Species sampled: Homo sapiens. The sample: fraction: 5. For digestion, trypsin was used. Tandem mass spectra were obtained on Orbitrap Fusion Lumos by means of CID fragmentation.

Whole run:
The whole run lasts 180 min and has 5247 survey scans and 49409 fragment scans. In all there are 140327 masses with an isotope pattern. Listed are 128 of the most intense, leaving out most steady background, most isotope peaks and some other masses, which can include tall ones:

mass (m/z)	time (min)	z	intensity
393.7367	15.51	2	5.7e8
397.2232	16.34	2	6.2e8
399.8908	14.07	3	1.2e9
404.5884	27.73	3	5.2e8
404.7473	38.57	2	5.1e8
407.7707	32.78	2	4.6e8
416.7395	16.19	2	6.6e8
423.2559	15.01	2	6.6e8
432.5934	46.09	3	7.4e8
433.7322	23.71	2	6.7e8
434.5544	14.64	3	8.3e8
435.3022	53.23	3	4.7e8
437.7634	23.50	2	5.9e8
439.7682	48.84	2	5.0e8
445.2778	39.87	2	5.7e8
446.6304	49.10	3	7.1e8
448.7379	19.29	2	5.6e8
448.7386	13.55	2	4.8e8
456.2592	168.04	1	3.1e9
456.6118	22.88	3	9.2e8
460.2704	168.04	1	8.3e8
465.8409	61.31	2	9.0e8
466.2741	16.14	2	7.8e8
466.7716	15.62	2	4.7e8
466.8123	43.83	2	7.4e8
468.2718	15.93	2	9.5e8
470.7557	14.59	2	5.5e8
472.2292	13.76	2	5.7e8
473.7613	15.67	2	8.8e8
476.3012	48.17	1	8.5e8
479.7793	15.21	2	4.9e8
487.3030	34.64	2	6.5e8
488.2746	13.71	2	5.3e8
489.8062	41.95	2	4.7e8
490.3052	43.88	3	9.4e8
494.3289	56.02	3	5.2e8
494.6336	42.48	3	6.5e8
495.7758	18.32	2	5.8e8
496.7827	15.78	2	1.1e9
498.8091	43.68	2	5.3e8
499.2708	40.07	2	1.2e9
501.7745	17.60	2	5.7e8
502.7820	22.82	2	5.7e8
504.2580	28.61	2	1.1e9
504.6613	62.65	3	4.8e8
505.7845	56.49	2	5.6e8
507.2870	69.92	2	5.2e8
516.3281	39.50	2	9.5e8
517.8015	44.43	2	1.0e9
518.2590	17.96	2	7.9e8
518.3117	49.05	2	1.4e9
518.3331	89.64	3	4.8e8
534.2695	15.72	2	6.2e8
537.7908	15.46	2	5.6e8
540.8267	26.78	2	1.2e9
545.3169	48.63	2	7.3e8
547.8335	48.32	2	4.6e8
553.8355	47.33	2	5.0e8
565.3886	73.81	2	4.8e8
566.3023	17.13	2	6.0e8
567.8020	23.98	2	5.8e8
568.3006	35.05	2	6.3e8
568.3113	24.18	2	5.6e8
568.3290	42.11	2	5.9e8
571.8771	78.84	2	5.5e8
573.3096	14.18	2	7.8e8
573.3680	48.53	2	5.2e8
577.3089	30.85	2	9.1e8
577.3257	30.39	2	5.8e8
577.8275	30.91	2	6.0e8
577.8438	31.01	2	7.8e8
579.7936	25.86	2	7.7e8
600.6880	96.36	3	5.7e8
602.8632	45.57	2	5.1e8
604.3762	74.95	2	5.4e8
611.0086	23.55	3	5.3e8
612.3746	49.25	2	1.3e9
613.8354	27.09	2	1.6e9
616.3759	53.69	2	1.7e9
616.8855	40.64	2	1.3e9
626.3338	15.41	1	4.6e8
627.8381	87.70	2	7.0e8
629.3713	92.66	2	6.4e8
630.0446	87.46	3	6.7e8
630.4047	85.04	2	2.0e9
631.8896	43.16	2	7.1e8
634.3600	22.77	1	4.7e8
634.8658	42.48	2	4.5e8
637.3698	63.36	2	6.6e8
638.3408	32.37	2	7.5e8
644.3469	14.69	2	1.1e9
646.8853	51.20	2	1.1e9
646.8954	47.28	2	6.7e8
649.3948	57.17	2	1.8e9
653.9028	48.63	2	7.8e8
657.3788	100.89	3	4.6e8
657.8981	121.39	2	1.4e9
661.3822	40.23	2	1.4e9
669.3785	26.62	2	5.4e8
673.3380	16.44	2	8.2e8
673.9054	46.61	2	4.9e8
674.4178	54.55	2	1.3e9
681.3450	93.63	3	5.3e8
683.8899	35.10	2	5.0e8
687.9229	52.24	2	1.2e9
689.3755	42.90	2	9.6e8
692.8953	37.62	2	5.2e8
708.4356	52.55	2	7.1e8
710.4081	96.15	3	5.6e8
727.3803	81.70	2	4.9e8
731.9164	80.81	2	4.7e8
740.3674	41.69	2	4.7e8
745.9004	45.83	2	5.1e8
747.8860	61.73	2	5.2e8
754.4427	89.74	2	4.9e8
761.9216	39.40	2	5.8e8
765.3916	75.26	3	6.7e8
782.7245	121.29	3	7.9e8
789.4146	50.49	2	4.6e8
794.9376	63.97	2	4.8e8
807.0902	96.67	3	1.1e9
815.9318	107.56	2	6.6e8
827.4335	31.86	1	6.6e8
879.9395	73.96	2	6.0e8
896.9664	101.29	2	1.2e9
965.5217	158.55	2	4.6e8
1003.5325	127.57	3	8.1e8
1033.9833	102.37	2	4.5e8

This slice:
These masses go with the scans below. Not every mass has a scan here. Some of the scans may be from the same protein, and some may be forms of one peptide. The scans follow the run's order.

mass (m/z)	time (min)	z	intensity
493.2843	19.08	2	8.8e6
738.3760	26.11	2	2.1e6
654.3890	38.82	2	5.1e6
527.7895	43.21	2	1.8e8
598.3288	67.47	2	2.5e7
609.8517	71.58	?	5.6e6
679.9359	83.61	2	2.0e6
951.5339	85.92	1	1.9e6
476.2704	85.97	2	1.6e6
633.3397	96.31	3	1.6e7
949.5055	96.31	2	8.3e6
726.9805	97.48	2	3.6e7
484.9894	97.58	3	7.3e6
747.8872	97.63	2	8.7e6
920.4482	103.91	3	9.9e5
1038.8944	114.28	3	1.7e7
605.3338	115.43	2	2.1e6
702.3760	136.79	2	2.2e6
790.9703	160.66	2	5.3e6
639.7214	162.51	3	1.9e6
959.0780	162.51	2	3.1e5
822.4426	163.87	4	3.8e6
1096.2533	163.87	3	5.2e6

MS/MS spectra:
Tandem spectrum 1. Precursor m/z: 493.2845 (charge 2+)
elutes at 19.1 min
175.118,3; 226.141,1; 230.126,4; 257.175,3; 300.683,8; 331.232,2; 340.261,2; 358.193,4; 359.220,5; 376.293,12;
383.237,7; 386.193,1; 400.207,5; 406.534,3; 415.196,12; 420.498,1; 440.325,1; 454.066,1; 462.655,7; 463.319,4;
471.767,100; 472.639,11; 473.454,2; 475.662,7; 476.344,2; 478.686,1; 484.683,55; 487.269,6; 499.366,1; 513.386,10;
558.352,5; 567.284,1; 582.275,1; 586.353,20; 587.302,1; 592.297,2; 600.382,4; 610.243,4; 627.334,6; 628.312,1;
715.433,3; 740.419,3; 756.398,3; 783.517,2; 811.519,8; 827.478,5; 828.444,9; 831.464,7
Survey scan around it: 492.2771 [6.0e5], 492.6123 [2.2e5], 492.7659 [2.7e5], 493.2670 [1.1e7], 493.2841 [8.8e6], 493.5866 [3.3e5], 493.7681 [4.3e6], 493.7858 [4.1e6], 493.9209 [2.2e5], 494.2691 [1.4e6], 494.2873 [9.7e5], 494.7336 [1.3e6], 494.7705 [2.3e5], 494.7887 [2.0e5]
Fragment assignments: y1 (175.118), y6 (627.334), b1 (359.220), b2 (487.269), b3 (586.353), b5 (740.419), a3 (558.352)
Likeliest peptide: [+229.1629]-EQVPGAR (prob. 90%)
Protein: StAR-related lipid transfer protein 13 (STARD13, Q9Y3M8)

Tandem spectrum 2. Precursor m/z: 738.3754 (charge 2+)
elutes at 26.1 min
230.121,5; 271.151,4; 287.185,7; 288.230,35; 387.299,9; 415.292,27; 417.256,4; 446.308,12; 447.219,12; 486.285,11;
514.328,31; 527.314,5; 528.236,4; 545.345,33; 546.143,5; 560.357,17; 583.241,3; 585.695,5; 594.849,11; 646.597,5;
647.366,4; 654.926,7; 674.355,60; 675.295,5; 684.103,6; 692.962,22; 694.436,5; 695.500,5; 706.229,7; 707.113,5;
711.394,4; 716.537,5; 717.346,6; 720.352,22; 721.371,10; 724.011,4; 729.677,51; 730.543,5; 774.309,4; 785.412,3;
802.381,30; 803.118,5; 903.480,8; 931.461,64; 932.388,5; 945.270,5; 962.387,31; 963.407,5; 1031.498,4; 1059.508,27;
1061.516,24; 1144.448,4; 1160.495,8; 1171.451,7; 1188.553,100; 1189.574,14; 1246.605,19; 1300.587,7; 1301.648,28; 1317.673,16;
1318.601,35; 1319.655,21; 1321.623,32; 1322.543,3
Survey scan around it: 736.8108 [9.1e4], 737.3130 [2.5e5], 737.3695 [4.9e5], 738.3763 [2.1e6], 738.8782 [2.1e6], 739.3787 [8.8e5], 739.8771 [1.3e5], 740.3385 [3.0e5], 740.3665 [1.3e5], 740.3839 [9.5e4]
Fragment assignments: y3 (417.256), y8 (1061.516), y9 (1189.574), b1 (287.185), b3 (514.328), b4 (674.355), b5 (802.381), b6 (931.461), b7 (1059.508), b8 (1188.553), b9 (1301.648), y4-H2O (527.314), b5-NH3 (785.412)
Likeliest peptide: [+229.1629]-GQVC[+57.0215]QEQELR (prob. 99%)
Protein: Ankyrin repeat and SAM domain-containing protein 3 (ANKS3, Q6ZW76)

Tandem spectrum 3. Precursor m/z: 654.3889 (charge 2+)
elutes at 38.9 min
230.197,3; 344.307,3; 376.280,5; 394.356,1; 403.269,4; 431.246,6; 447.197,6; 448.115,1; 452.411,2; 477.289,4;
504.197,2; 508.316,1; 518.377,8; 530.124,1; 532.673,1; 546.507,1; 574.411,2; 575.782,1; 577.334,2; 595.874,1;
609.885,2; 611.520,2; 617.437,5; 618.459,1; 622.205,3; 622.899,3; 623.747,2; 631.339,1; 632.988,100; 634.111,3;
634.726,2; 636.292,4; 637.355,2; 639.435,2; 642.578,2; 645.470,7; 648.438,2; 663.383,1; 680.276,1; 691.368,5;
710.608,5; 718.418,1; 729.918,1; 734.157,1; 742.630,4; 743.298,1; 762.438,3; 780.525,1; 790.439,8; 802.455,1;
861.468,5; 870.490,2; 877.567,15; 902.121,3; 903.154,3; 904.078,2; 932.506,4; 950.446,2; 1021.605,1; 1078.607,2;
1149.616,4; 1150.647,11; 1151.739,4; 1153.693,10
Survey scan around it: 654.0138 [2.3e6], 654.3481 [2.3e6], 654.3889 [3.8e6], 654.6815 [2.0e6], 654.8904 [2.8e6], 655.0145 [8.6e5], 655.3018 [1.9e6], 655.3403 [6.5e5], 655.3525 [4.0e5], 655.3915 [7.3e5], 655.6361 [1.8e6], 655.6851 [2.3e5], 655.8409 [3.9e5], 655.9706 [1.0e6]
Fragment assignments: y1 (376.280), y4 (617.437), y6 (877.567), y8 (1021.605), b3 (431.246), b5 (691.368), b6 (790.439), b7 (861.468), b8 (932.506), a3 (403.269), a5 (663.383), a6 (762.438)
Likeliest peptide: [+229.1629]-GGSPYVAAK[+229.1629] (prob. 99%)
Protein: DnaJ homolog subfamily C member 15 (DNAJC15, Q9Y5T4)

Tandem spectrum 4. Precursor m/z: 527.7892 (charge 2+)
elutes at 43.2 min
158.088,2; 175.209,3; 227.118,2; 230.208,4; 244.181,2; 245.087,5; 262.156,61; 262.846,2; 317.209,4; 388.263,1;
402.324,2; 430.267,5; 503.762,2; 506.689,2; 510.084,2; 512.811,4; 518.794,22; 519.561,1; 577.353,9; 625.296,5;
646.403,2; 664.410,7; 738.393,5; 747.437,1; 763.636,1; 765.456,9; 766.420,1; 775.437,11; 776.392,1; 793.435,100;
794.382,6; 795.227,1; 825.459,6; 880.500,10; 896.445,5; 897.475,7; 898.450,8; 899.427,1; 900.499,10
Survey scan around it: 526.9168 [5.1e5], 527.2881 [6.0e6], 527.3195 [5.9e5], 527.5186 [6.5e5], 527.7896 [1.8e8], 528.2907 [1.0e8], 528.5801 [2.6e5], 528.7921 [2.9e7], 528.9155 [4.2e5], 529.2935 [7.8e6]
Fragment assignments: y2 (262.156), y5 (625.296), y6 (738.393), b1 (317.209), b3 (577.353), b4 (664.410), b5 (793.435), b6 (880.500), y1-NH3 (158.088), b4-H2O (646.403), b5-H2O (775.437), a5 (765.456), prec-H2O^2 (518.794)
Likeliest peptide: [+229.1629]-SIFSESR (prob. 99%)
Protein: Tripartite motif-containing protein 29 (TRIM29, Q14134)

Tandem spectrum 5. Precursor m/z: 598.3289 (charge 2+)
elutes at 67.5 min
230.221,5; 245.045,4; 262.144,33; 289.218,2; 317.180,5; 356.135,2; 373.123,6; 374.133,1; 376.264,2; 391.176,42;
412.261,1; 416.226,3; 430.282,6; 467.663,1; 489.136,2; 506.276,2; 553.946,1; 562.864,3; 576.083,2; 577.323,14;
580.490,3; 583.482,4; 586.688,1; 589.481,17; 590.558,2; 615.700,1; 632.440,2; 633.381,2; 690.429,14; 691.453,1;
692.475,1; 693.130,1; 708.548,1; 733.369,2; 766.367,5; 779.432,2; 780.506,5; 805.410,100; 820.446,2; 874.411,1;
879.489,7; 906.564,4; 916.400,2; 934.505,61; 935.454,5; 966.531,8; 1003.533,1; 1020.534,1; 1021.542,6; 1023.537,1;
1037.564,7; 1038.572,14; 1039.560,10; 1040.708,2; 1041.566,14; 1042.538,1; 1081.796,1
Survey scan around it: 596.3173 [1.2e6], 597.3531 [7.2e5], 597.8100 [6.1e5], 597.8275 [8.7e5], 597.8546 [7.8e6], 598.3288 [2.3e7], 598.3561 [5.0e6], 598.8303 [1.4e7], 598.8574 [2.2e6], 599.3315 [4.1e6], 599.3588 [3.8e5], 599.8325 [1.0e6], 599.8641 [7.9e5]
Fragment assignments: y2 (262.144), y3 (391.176), y6 (766.367), b2 (430.282), b4 (690.429), b6 (934.505), b7 (1021.542), b2-H2O (412.261), b7-H2O (1003.533)
Likeliest peptide: [+229.1629]-SLFLDESR (prob. 99%)
Protein: RuvB-like 2 (RUVBL2, Q9Y230)

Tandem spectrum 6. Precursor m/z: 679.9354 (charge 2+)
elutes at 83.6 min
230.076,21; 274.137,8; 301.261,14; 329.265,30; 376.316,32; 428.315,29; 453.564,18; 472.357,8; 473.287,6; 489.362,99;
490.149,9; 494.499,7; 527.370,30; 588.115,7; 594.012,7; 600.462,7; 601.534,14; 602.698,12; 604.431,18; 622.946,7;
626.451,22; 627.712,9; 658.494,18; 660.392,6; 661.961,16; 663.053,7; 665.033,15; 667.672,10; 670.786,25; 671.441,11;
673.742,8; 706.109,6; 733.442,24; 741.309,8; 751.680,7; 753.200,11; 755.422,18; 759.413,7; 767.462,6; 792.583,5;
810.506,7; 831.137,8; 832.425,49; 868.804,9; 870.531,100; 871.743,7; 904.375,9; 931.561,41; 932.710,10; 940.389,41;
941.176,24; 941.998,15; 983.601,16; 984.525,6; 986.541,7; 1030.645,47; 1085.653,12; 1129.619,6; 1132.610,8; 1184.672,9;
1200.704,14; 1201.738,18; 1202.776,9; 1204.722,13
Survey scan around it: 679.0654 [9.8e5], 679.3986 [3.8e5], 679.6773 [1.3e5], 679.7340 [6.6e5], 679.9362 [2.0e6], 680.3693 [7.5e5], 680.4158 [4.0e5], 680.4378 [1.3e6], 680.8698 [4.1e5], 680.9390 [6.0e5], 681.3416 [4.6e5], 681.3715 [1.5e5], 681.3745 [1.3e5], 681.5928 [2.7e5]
Fragment assignments: y2 (489.362), y4 (733.442), y6 (931.561), y7 (1030.645), b2 (428.315), b3 (527.370), b4 (626.451), b6 (870.531), b7 (983.601), prec-NH3^2 (671.441)
Likeliest peptide: [+229.1629]-VVVVEDIK[+229.1629] (prob. 99%)
Protein: Transcription elongation factor A N-terminal and central domain-containing protein 2 (TCEANC2, Q96MN5)

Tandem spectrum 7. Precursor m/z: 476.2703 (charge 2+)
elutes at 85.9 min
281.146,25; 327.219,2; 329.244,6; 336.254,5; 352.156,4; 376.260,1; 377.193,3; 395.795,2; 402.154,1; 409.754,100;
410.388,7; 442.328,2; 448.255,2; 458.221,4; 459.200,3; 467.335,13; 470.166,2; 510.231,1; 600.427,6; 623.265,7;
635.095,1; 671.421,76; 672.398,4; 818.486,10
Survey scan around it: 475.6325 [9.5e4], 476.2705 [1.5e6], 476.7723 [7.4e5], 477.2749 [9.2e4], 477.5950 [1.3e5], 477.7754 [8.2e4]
Fragment assignments: y3 (352.156), y5 (510.231), b1 (329.244), b2 (442.328), b5 (671.421), b6 (818.486), internal GTAF (377.193)
Likeliest peptide: [+229.1629]-VLGTAFD (prob. 99%)
Protein: Heat shock protein 105 kDa (HSPH1, Q92598)

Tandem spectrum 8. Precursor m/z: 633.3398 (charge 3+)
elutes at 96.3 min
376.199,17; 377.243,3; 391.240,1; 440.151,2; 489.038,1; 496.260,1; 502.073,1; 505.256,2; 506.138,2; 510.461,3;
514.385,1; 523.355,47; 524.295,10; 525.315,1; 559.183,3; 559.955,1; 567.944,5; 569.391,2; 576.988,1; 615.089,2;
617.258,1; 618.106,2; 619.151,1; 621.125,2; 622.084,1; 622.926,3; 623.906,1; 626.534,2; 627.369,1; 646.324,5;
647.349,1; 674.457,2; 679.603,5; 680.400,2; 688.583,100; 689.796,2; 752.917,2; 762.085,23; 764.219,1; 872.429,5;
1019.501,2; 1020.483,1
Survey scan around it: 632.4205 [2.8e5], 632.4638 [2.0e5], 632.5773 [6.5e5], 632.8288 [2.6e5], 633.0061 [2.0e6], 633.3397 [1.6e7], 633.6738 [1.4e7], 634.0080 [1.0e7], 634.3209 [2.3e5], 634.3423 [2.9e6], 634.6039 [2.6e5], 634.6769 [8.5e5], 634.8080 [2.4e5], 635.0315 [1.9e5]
Fragment assignments: y2 (523.355), b4 (646.324), b6 (872.429), b7 (1019.501), internal PEFDQ (617.258)
Likeliest peptide: [+229.1629]-NTNSPEFDQLFK[+229.1629] (prob. 90%)
Protein: Coiled-coil and C2 domain-containing protein 1B (CC2D1B, Q5T0F9)

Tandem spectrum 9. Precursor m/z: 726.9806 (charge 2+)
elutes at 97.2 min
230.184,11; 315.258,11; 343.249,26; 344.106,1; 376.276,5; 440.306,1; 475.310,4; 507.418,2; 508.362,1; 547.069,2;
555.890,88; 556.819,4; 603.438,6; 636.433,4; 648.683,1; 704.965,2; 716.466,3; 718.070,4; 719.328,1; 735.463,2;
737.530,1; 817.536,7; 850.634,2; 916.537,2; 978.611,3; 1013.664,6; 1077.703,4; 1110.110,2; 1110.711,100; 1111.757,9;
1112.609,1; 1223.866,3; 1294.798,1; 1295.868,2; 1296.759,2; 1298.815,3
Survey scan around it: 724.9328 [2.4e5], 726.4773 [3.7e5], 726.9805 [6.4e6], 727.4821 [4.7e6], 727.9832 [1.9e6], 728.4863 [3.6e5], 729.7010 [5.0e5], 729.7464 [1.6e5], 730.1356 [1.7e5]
Fragment assignments: y1 (376.276), y4 (716.466), y5 (817.536), y7 (1013.664), y8 (1110.711), b1 (343.249), b2 (440.306), b4 (636.433), b7 (978.611), b8 (1077.703), a1 (315.258)
Likeliest peptide: [+229.1629]-LPPVTLQVK[+229.1629] (prob. 99%)
Protein: Ladinin-1 (LAD1, O00515)

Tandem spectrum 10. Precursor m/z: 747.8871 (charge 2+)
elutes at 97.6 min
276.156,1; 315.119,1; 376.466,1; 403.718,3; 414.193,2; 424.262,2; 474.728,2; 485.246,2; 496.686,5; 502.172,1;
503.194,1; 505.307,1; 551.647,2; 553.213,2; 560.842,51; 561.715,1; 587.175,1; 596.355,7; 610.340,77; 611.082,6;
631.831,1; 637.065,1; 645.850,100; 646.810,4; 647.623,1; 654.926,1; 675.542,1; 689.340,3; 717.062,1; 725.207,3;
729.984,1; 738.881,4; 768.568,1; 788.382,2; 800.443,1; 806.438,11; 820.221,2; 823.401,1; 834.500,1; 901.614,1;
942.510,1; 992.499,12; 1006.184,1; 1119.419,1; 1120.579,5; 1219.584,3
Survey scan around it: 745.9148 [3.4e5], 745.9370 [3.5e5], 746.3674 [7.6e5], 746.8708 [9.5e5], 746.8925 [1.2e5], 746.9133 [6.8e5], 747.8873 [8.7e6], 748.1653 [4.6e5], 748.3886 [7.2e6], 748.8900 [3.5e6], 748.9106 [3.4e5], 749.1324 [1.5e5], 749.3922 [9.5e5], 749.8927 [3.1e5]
Fragment assignments: y5 (689.340), y6 (788.382), y8 (942.510), b2 (424.262), b6 (806.438), b6^2 (403.718), b7 (992.499), b8 (1120.579), b9^2 (610.340), b10^2 (645.850), y4-H2O (485.246), prec-H2O^2 (738.881)
Likeliest peptide: [+229.1629]-GHEGPVWQVAW (prob. 99%)
Protein: Protein SEC13 homolog (SEC13, P55735)

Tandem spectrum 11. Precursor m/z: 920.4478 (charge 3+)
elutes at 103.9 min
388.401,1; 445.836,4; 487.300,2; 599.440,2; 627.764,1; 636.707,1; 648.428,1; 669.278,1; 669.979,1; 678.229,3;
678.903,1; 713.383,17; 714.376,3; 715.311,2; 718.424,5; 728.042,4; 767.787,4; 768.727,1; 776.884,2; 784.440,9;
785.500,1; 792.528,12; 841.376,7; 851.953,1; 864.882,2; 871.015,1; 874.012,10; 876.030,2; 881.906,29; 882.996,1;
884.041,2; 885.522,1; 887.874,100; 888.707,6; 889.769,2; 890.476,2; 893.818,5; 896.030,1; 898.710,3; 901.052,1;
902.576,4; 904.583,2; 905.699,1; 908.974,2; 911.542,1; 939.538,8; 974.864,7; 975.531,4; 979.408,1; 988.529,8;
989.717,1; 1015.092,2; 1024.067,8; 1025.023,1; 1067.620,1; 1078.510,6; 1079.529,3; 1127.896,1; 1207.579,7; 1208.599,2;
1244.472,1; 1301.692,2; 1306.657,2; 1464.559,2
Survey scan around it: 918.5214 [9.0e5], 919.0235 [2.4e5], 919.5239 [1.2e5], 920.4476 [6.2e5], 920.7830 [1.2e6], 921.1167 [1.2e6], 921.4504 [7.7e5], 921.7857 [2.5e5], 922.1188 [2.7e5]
Fragment assignments: y4 (487.300), y6 (713.383), y7 (784.440), y9 (1078.510), y10 (1207.579), y11 (1306.657), b4 (988.529), b9^2 (776.884), b10^2 (841.376), y6 iso1 (714.376), y9 iso1 (1079.529), y10 iso1 (1208.599)
Likeliest peptide: [+229.1629]-K[+229.1629]AY[+79.9663]SFC[+57.0215]GTVEYMAPEVVNR (prob. 85%)
Protein: Ribosomal protein S6 kinase alpha-1 (RPS6KA1, Q15418) (or a close relative)

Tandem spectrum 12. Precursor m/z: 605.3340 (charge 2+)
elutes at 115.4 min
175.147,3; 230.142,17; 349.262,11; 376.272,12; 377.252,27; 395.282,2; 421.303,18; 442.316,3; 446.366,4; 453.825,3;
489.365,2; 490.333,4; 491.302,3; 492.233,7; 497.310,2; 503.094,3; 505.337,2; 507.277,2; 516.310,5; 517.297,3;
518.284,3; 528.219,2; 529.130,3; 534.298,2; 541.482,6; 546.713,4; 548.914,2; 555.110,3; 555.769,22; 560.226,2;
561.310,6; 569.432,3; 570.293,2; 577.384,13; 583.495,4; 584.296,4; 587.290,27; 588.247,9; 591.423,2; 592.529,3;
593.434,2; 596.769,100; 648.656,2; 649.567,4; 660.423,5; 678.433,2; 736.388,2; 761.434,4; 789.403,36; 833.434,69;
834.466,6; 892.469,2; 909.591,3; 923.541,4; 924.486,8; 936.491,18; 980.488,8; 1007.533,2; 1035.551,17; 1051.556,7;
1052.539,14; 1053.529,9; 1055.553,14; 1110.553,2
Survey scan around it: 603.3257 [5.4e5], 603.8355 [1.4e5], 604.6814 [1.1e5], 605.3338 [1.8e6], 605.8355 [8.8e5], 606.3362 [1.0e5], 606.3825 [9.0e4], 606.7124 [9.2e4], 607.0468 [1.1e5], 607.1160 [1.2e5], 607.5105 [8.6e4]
Fragment assignments: y5 (736.388), y6 (833.434), b1 (377.252), b4 (789.403), b5 (936.491), b6 (1035.551), a4 (761.434)
Likeliest peptide: [+229.1629]-FPWEFVR (prob. 99%)
Protein: ATPase family gene 2 protein homolog B (AFG2B, Q9BVQ7)

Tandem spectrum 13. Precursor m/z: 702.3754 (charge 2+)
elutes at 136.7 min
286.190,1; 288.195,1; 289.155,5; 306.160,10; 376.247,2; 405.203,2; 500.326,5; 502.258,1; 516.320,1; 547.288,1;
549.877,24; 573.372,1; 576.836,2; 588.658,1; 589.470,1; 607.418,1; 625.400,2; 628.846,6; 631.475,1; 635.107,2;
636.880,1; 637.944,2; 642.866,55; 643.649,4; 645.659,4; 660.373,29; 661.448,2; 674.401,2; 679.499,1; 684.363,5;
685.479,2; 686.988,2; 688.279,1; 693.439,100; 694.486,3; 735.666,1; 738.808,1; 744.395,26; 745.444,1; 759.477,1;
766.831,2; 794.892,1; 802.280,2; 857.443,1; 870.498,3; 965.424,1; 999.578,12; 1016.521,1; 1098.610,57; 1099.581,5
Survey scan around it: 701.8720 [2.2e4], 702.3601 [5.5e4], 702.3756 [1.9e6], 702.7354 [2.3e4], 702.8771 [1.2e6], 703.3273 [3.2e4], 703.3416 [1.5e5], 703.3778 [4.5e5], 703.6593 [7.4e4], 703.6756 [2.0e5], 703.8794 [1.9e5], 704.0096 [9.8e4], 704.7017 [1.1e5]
Fragment assignments: y3 (405.203), y6 (744.395), y7 (857.443), b3 (547.288), b4 (660.373), b6 (870.498), b7 (999.578), b8 (1098.610)
Likeliest peptide: [+229.1629]-EGMIPLEVWT (prob. 98%)
Protein: Phospholipase D2 (PLD2, O14939)

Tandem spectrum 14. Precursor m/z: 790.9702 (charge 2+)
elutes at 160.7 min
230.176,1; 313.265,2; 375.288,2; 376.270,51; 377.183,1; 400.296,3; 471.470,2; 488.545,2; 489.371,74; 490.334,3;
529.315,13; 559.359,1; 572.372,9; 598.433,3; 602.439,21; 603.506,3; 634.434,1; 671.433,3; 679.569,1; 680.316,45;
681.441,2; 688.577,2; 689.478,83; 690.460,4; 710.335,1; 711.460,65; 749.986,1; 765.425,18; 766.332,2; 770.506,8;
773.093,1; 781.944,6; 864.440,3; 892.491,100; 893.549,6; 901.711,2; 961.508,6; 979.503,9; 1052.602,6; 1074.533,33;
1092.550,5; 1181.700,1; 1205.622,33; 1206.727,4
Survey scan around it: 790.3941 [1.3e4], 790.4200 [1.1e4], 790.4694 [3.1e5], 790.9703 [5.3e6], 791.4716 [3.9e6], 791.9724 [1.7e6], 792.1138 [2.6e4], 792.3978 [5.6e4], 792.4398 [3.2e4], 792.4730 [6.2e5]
Fragment assignments: y1 (376.270), y2 (489.371), y3 (602.439), y4 (689.478), y7 (1052.602), y8 (1181.700), b3 (529.315), b4 (680.316), b6 (892.491), b7 (979.503), b8 (1092.550), b9 (1205.622), y5-H2O (770.506), b7-H2O (961.508), b8-H2O (1074.533), prec-H2O^2 (781.944)
Likeliest peptide: [+229.1629]-GLEC[+47.9847]LVSILK[+229.1629] (prob. 90%)
Protein: Brefeldin A-inhibited guanine nucleotide-exchange protein 1 (ARFGEF1, Q9Y6D6) (or a close relative)

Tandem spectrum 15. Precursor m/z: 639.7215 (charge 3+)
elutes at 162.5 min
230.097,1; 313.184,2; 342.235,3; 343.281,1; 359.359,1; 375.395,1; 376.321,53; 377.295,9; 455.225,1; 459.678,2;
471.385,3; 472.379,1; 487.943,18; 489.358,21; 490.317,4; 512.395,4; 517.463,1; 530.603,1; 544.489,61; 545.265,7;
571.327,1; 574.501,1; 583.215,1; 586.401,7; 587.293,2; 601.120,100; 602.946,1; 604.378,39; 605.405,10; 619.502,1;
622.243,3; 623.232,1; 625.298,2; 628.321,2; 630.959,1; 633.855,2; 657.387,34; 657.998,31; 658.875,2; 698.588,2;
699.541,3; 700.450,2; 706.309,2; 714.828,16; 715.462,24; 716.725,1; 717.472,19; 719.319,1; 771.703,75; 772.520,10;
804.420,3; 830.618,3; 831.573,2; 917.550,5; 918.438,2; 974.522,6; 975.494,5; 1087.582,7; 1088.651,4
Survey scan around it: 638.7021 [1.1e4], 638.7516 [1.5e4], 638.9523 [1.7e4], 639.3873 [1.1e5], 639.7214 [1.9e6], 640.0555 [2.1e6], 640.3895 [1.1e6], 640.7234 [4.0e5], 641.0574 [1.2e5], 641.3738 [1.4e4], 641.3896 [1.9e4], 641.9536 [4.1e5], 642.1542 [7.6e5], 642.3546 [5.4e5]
Fragment assignments: y2 (489.358), y3 (604.378), y4 (717.472), b5 (804.420), b7 (974.522), b8 (1087.582), y4-NH3 (700.450), y9-NH3^2 (605.405)
Likeliest peptide: [+229.1629]-TEC[+57.0215]ALLGLLLDLK[+229.1629] (prob. 99%)
Protein: Plasma membrane calcium-transporting ATPase 1 (ATP2B1, P20020)

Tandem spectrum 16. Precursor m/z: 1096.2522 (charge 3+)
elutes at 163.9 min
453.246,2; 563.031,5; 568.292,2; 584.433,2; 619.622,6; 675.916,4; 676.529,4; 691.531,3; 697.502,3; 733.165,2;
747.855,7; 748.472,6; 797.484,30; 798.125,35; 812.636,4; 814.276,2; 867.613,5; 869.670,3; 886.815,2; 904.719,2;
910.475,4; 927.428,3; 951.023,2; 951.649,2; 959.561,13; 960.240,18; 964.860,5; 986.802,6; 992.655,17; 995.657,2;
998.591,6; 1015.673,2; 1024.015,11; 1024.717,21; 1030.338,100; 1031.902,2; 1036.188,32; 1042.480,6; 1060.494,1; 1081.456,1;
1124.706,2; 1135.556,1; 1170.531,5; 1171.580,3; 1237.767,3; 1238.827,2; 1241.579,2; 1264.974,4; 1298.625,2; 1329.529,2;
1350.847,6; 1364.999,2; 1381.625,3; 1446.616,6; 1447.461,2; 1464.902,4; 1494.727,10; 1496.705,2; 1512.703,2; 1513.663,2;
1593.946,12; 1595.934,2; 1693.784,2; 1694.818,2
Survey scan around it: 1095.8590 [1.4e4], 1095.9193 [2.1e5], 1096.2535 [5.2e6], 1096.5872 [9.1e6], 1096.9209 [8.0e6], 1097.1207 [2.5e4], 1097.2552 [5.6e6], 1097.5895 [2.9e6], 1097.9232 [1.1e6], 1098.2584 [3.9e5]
Fragment assignments: y11 (1241.579), y15 (1693.784), b4 (697.502), b6 (867.613), b7 (995.657), b8 (1124.706), b9 (1237.767), b10 (1350.847), b11 (1464.902), b12 (1593.946)
Likeliest peptide: [+229.1629]-QILLGIQELLNEPNIQDPAQAEAYTIY (prob. 90%)
Protein: SUMO-conjugating enzyme UBC9 (UBE2I, P63279)

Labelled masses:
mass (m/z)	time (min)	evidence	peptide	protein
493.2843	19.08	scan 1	[+229.1629]-EQVPGAR	STARD13
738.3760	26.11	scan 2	[+229.1629]-GQVC[+57.0215]QEQELR	ANKS3
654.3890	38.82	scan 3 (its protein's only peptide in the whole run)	[+229.1629]-GGSPYVAAK[+229.1629]	DNAJC15 (rests on one peptide)
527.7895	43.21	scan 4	[+229.1629]-SIFSESR	TRIM29
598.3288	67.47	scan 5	[+229.1629]-SLFLDESR	RUVBL2
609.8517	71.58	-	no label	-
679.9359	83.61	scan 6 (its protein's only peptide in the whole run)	[+229.1629]-VVVVEDIK[+229.1629]	TCEANC2 (rests on one peptide)
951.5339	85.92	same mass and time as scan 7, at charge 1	[+229.1629]-VLGTAFD	HSPH1
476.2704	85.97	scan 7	[+229.1629]-VLGTAFD	HSPH1
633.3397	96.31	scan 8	[+229.1629]-NTNSPEFDQLFK[+229.1629]	CC2D1B
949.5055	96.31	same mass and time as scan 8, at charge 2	[+229.1629]-NTNSPEFDQLFK[+229.1629]	CC2D1B
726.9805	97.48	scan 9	[+229.1629]-LPPVTLQVK[+229.1629]	LAD1
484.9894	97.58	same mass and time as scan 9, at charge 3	[+229.1629]-LPPVTLQVK[+229.1629]	LAD1
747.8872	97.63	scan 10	[+229.1629]-GHEGPVWQVAW	SEC13
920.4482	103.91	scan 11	[+229.1629]-K[+229.1629]AY[+79.9663]SFC[+57.0215]GTVEYMAPEVVNR	RPS6KA1 (or a close relative)
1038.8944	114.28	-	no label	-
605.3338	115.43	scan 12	[+229.1629]-FPWEFVR	AFG2B
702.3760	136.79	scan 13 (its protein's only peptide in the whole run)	[+229.1629]-EGMIPLEVWT	PLD2 (rests on one peptide)
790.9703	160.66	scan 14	[+229.1629]-GLEC[+47.9847]LVSILK[+229.1629]	ARFGEF1 (or a close relative)
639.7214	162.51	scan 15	[+229.1629]-TEC[+57.0215]ALLGLLLDLK[+229.1629]	ATP2B1
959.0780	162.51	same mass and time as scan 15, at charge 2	[+229.1629]-TEC[+57.0215]ALLGLLLDLK[+229.1629]	ATP2B1
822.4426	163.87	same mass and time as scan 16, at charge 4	[+229.1629]-QILLGIQELLNEPNIQDPAQAEAYTIY	UBE2I
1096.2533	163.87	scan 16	[+229.1629]-QILLGIQELLNEPNIQDPAQAEAYTIY	UBE2I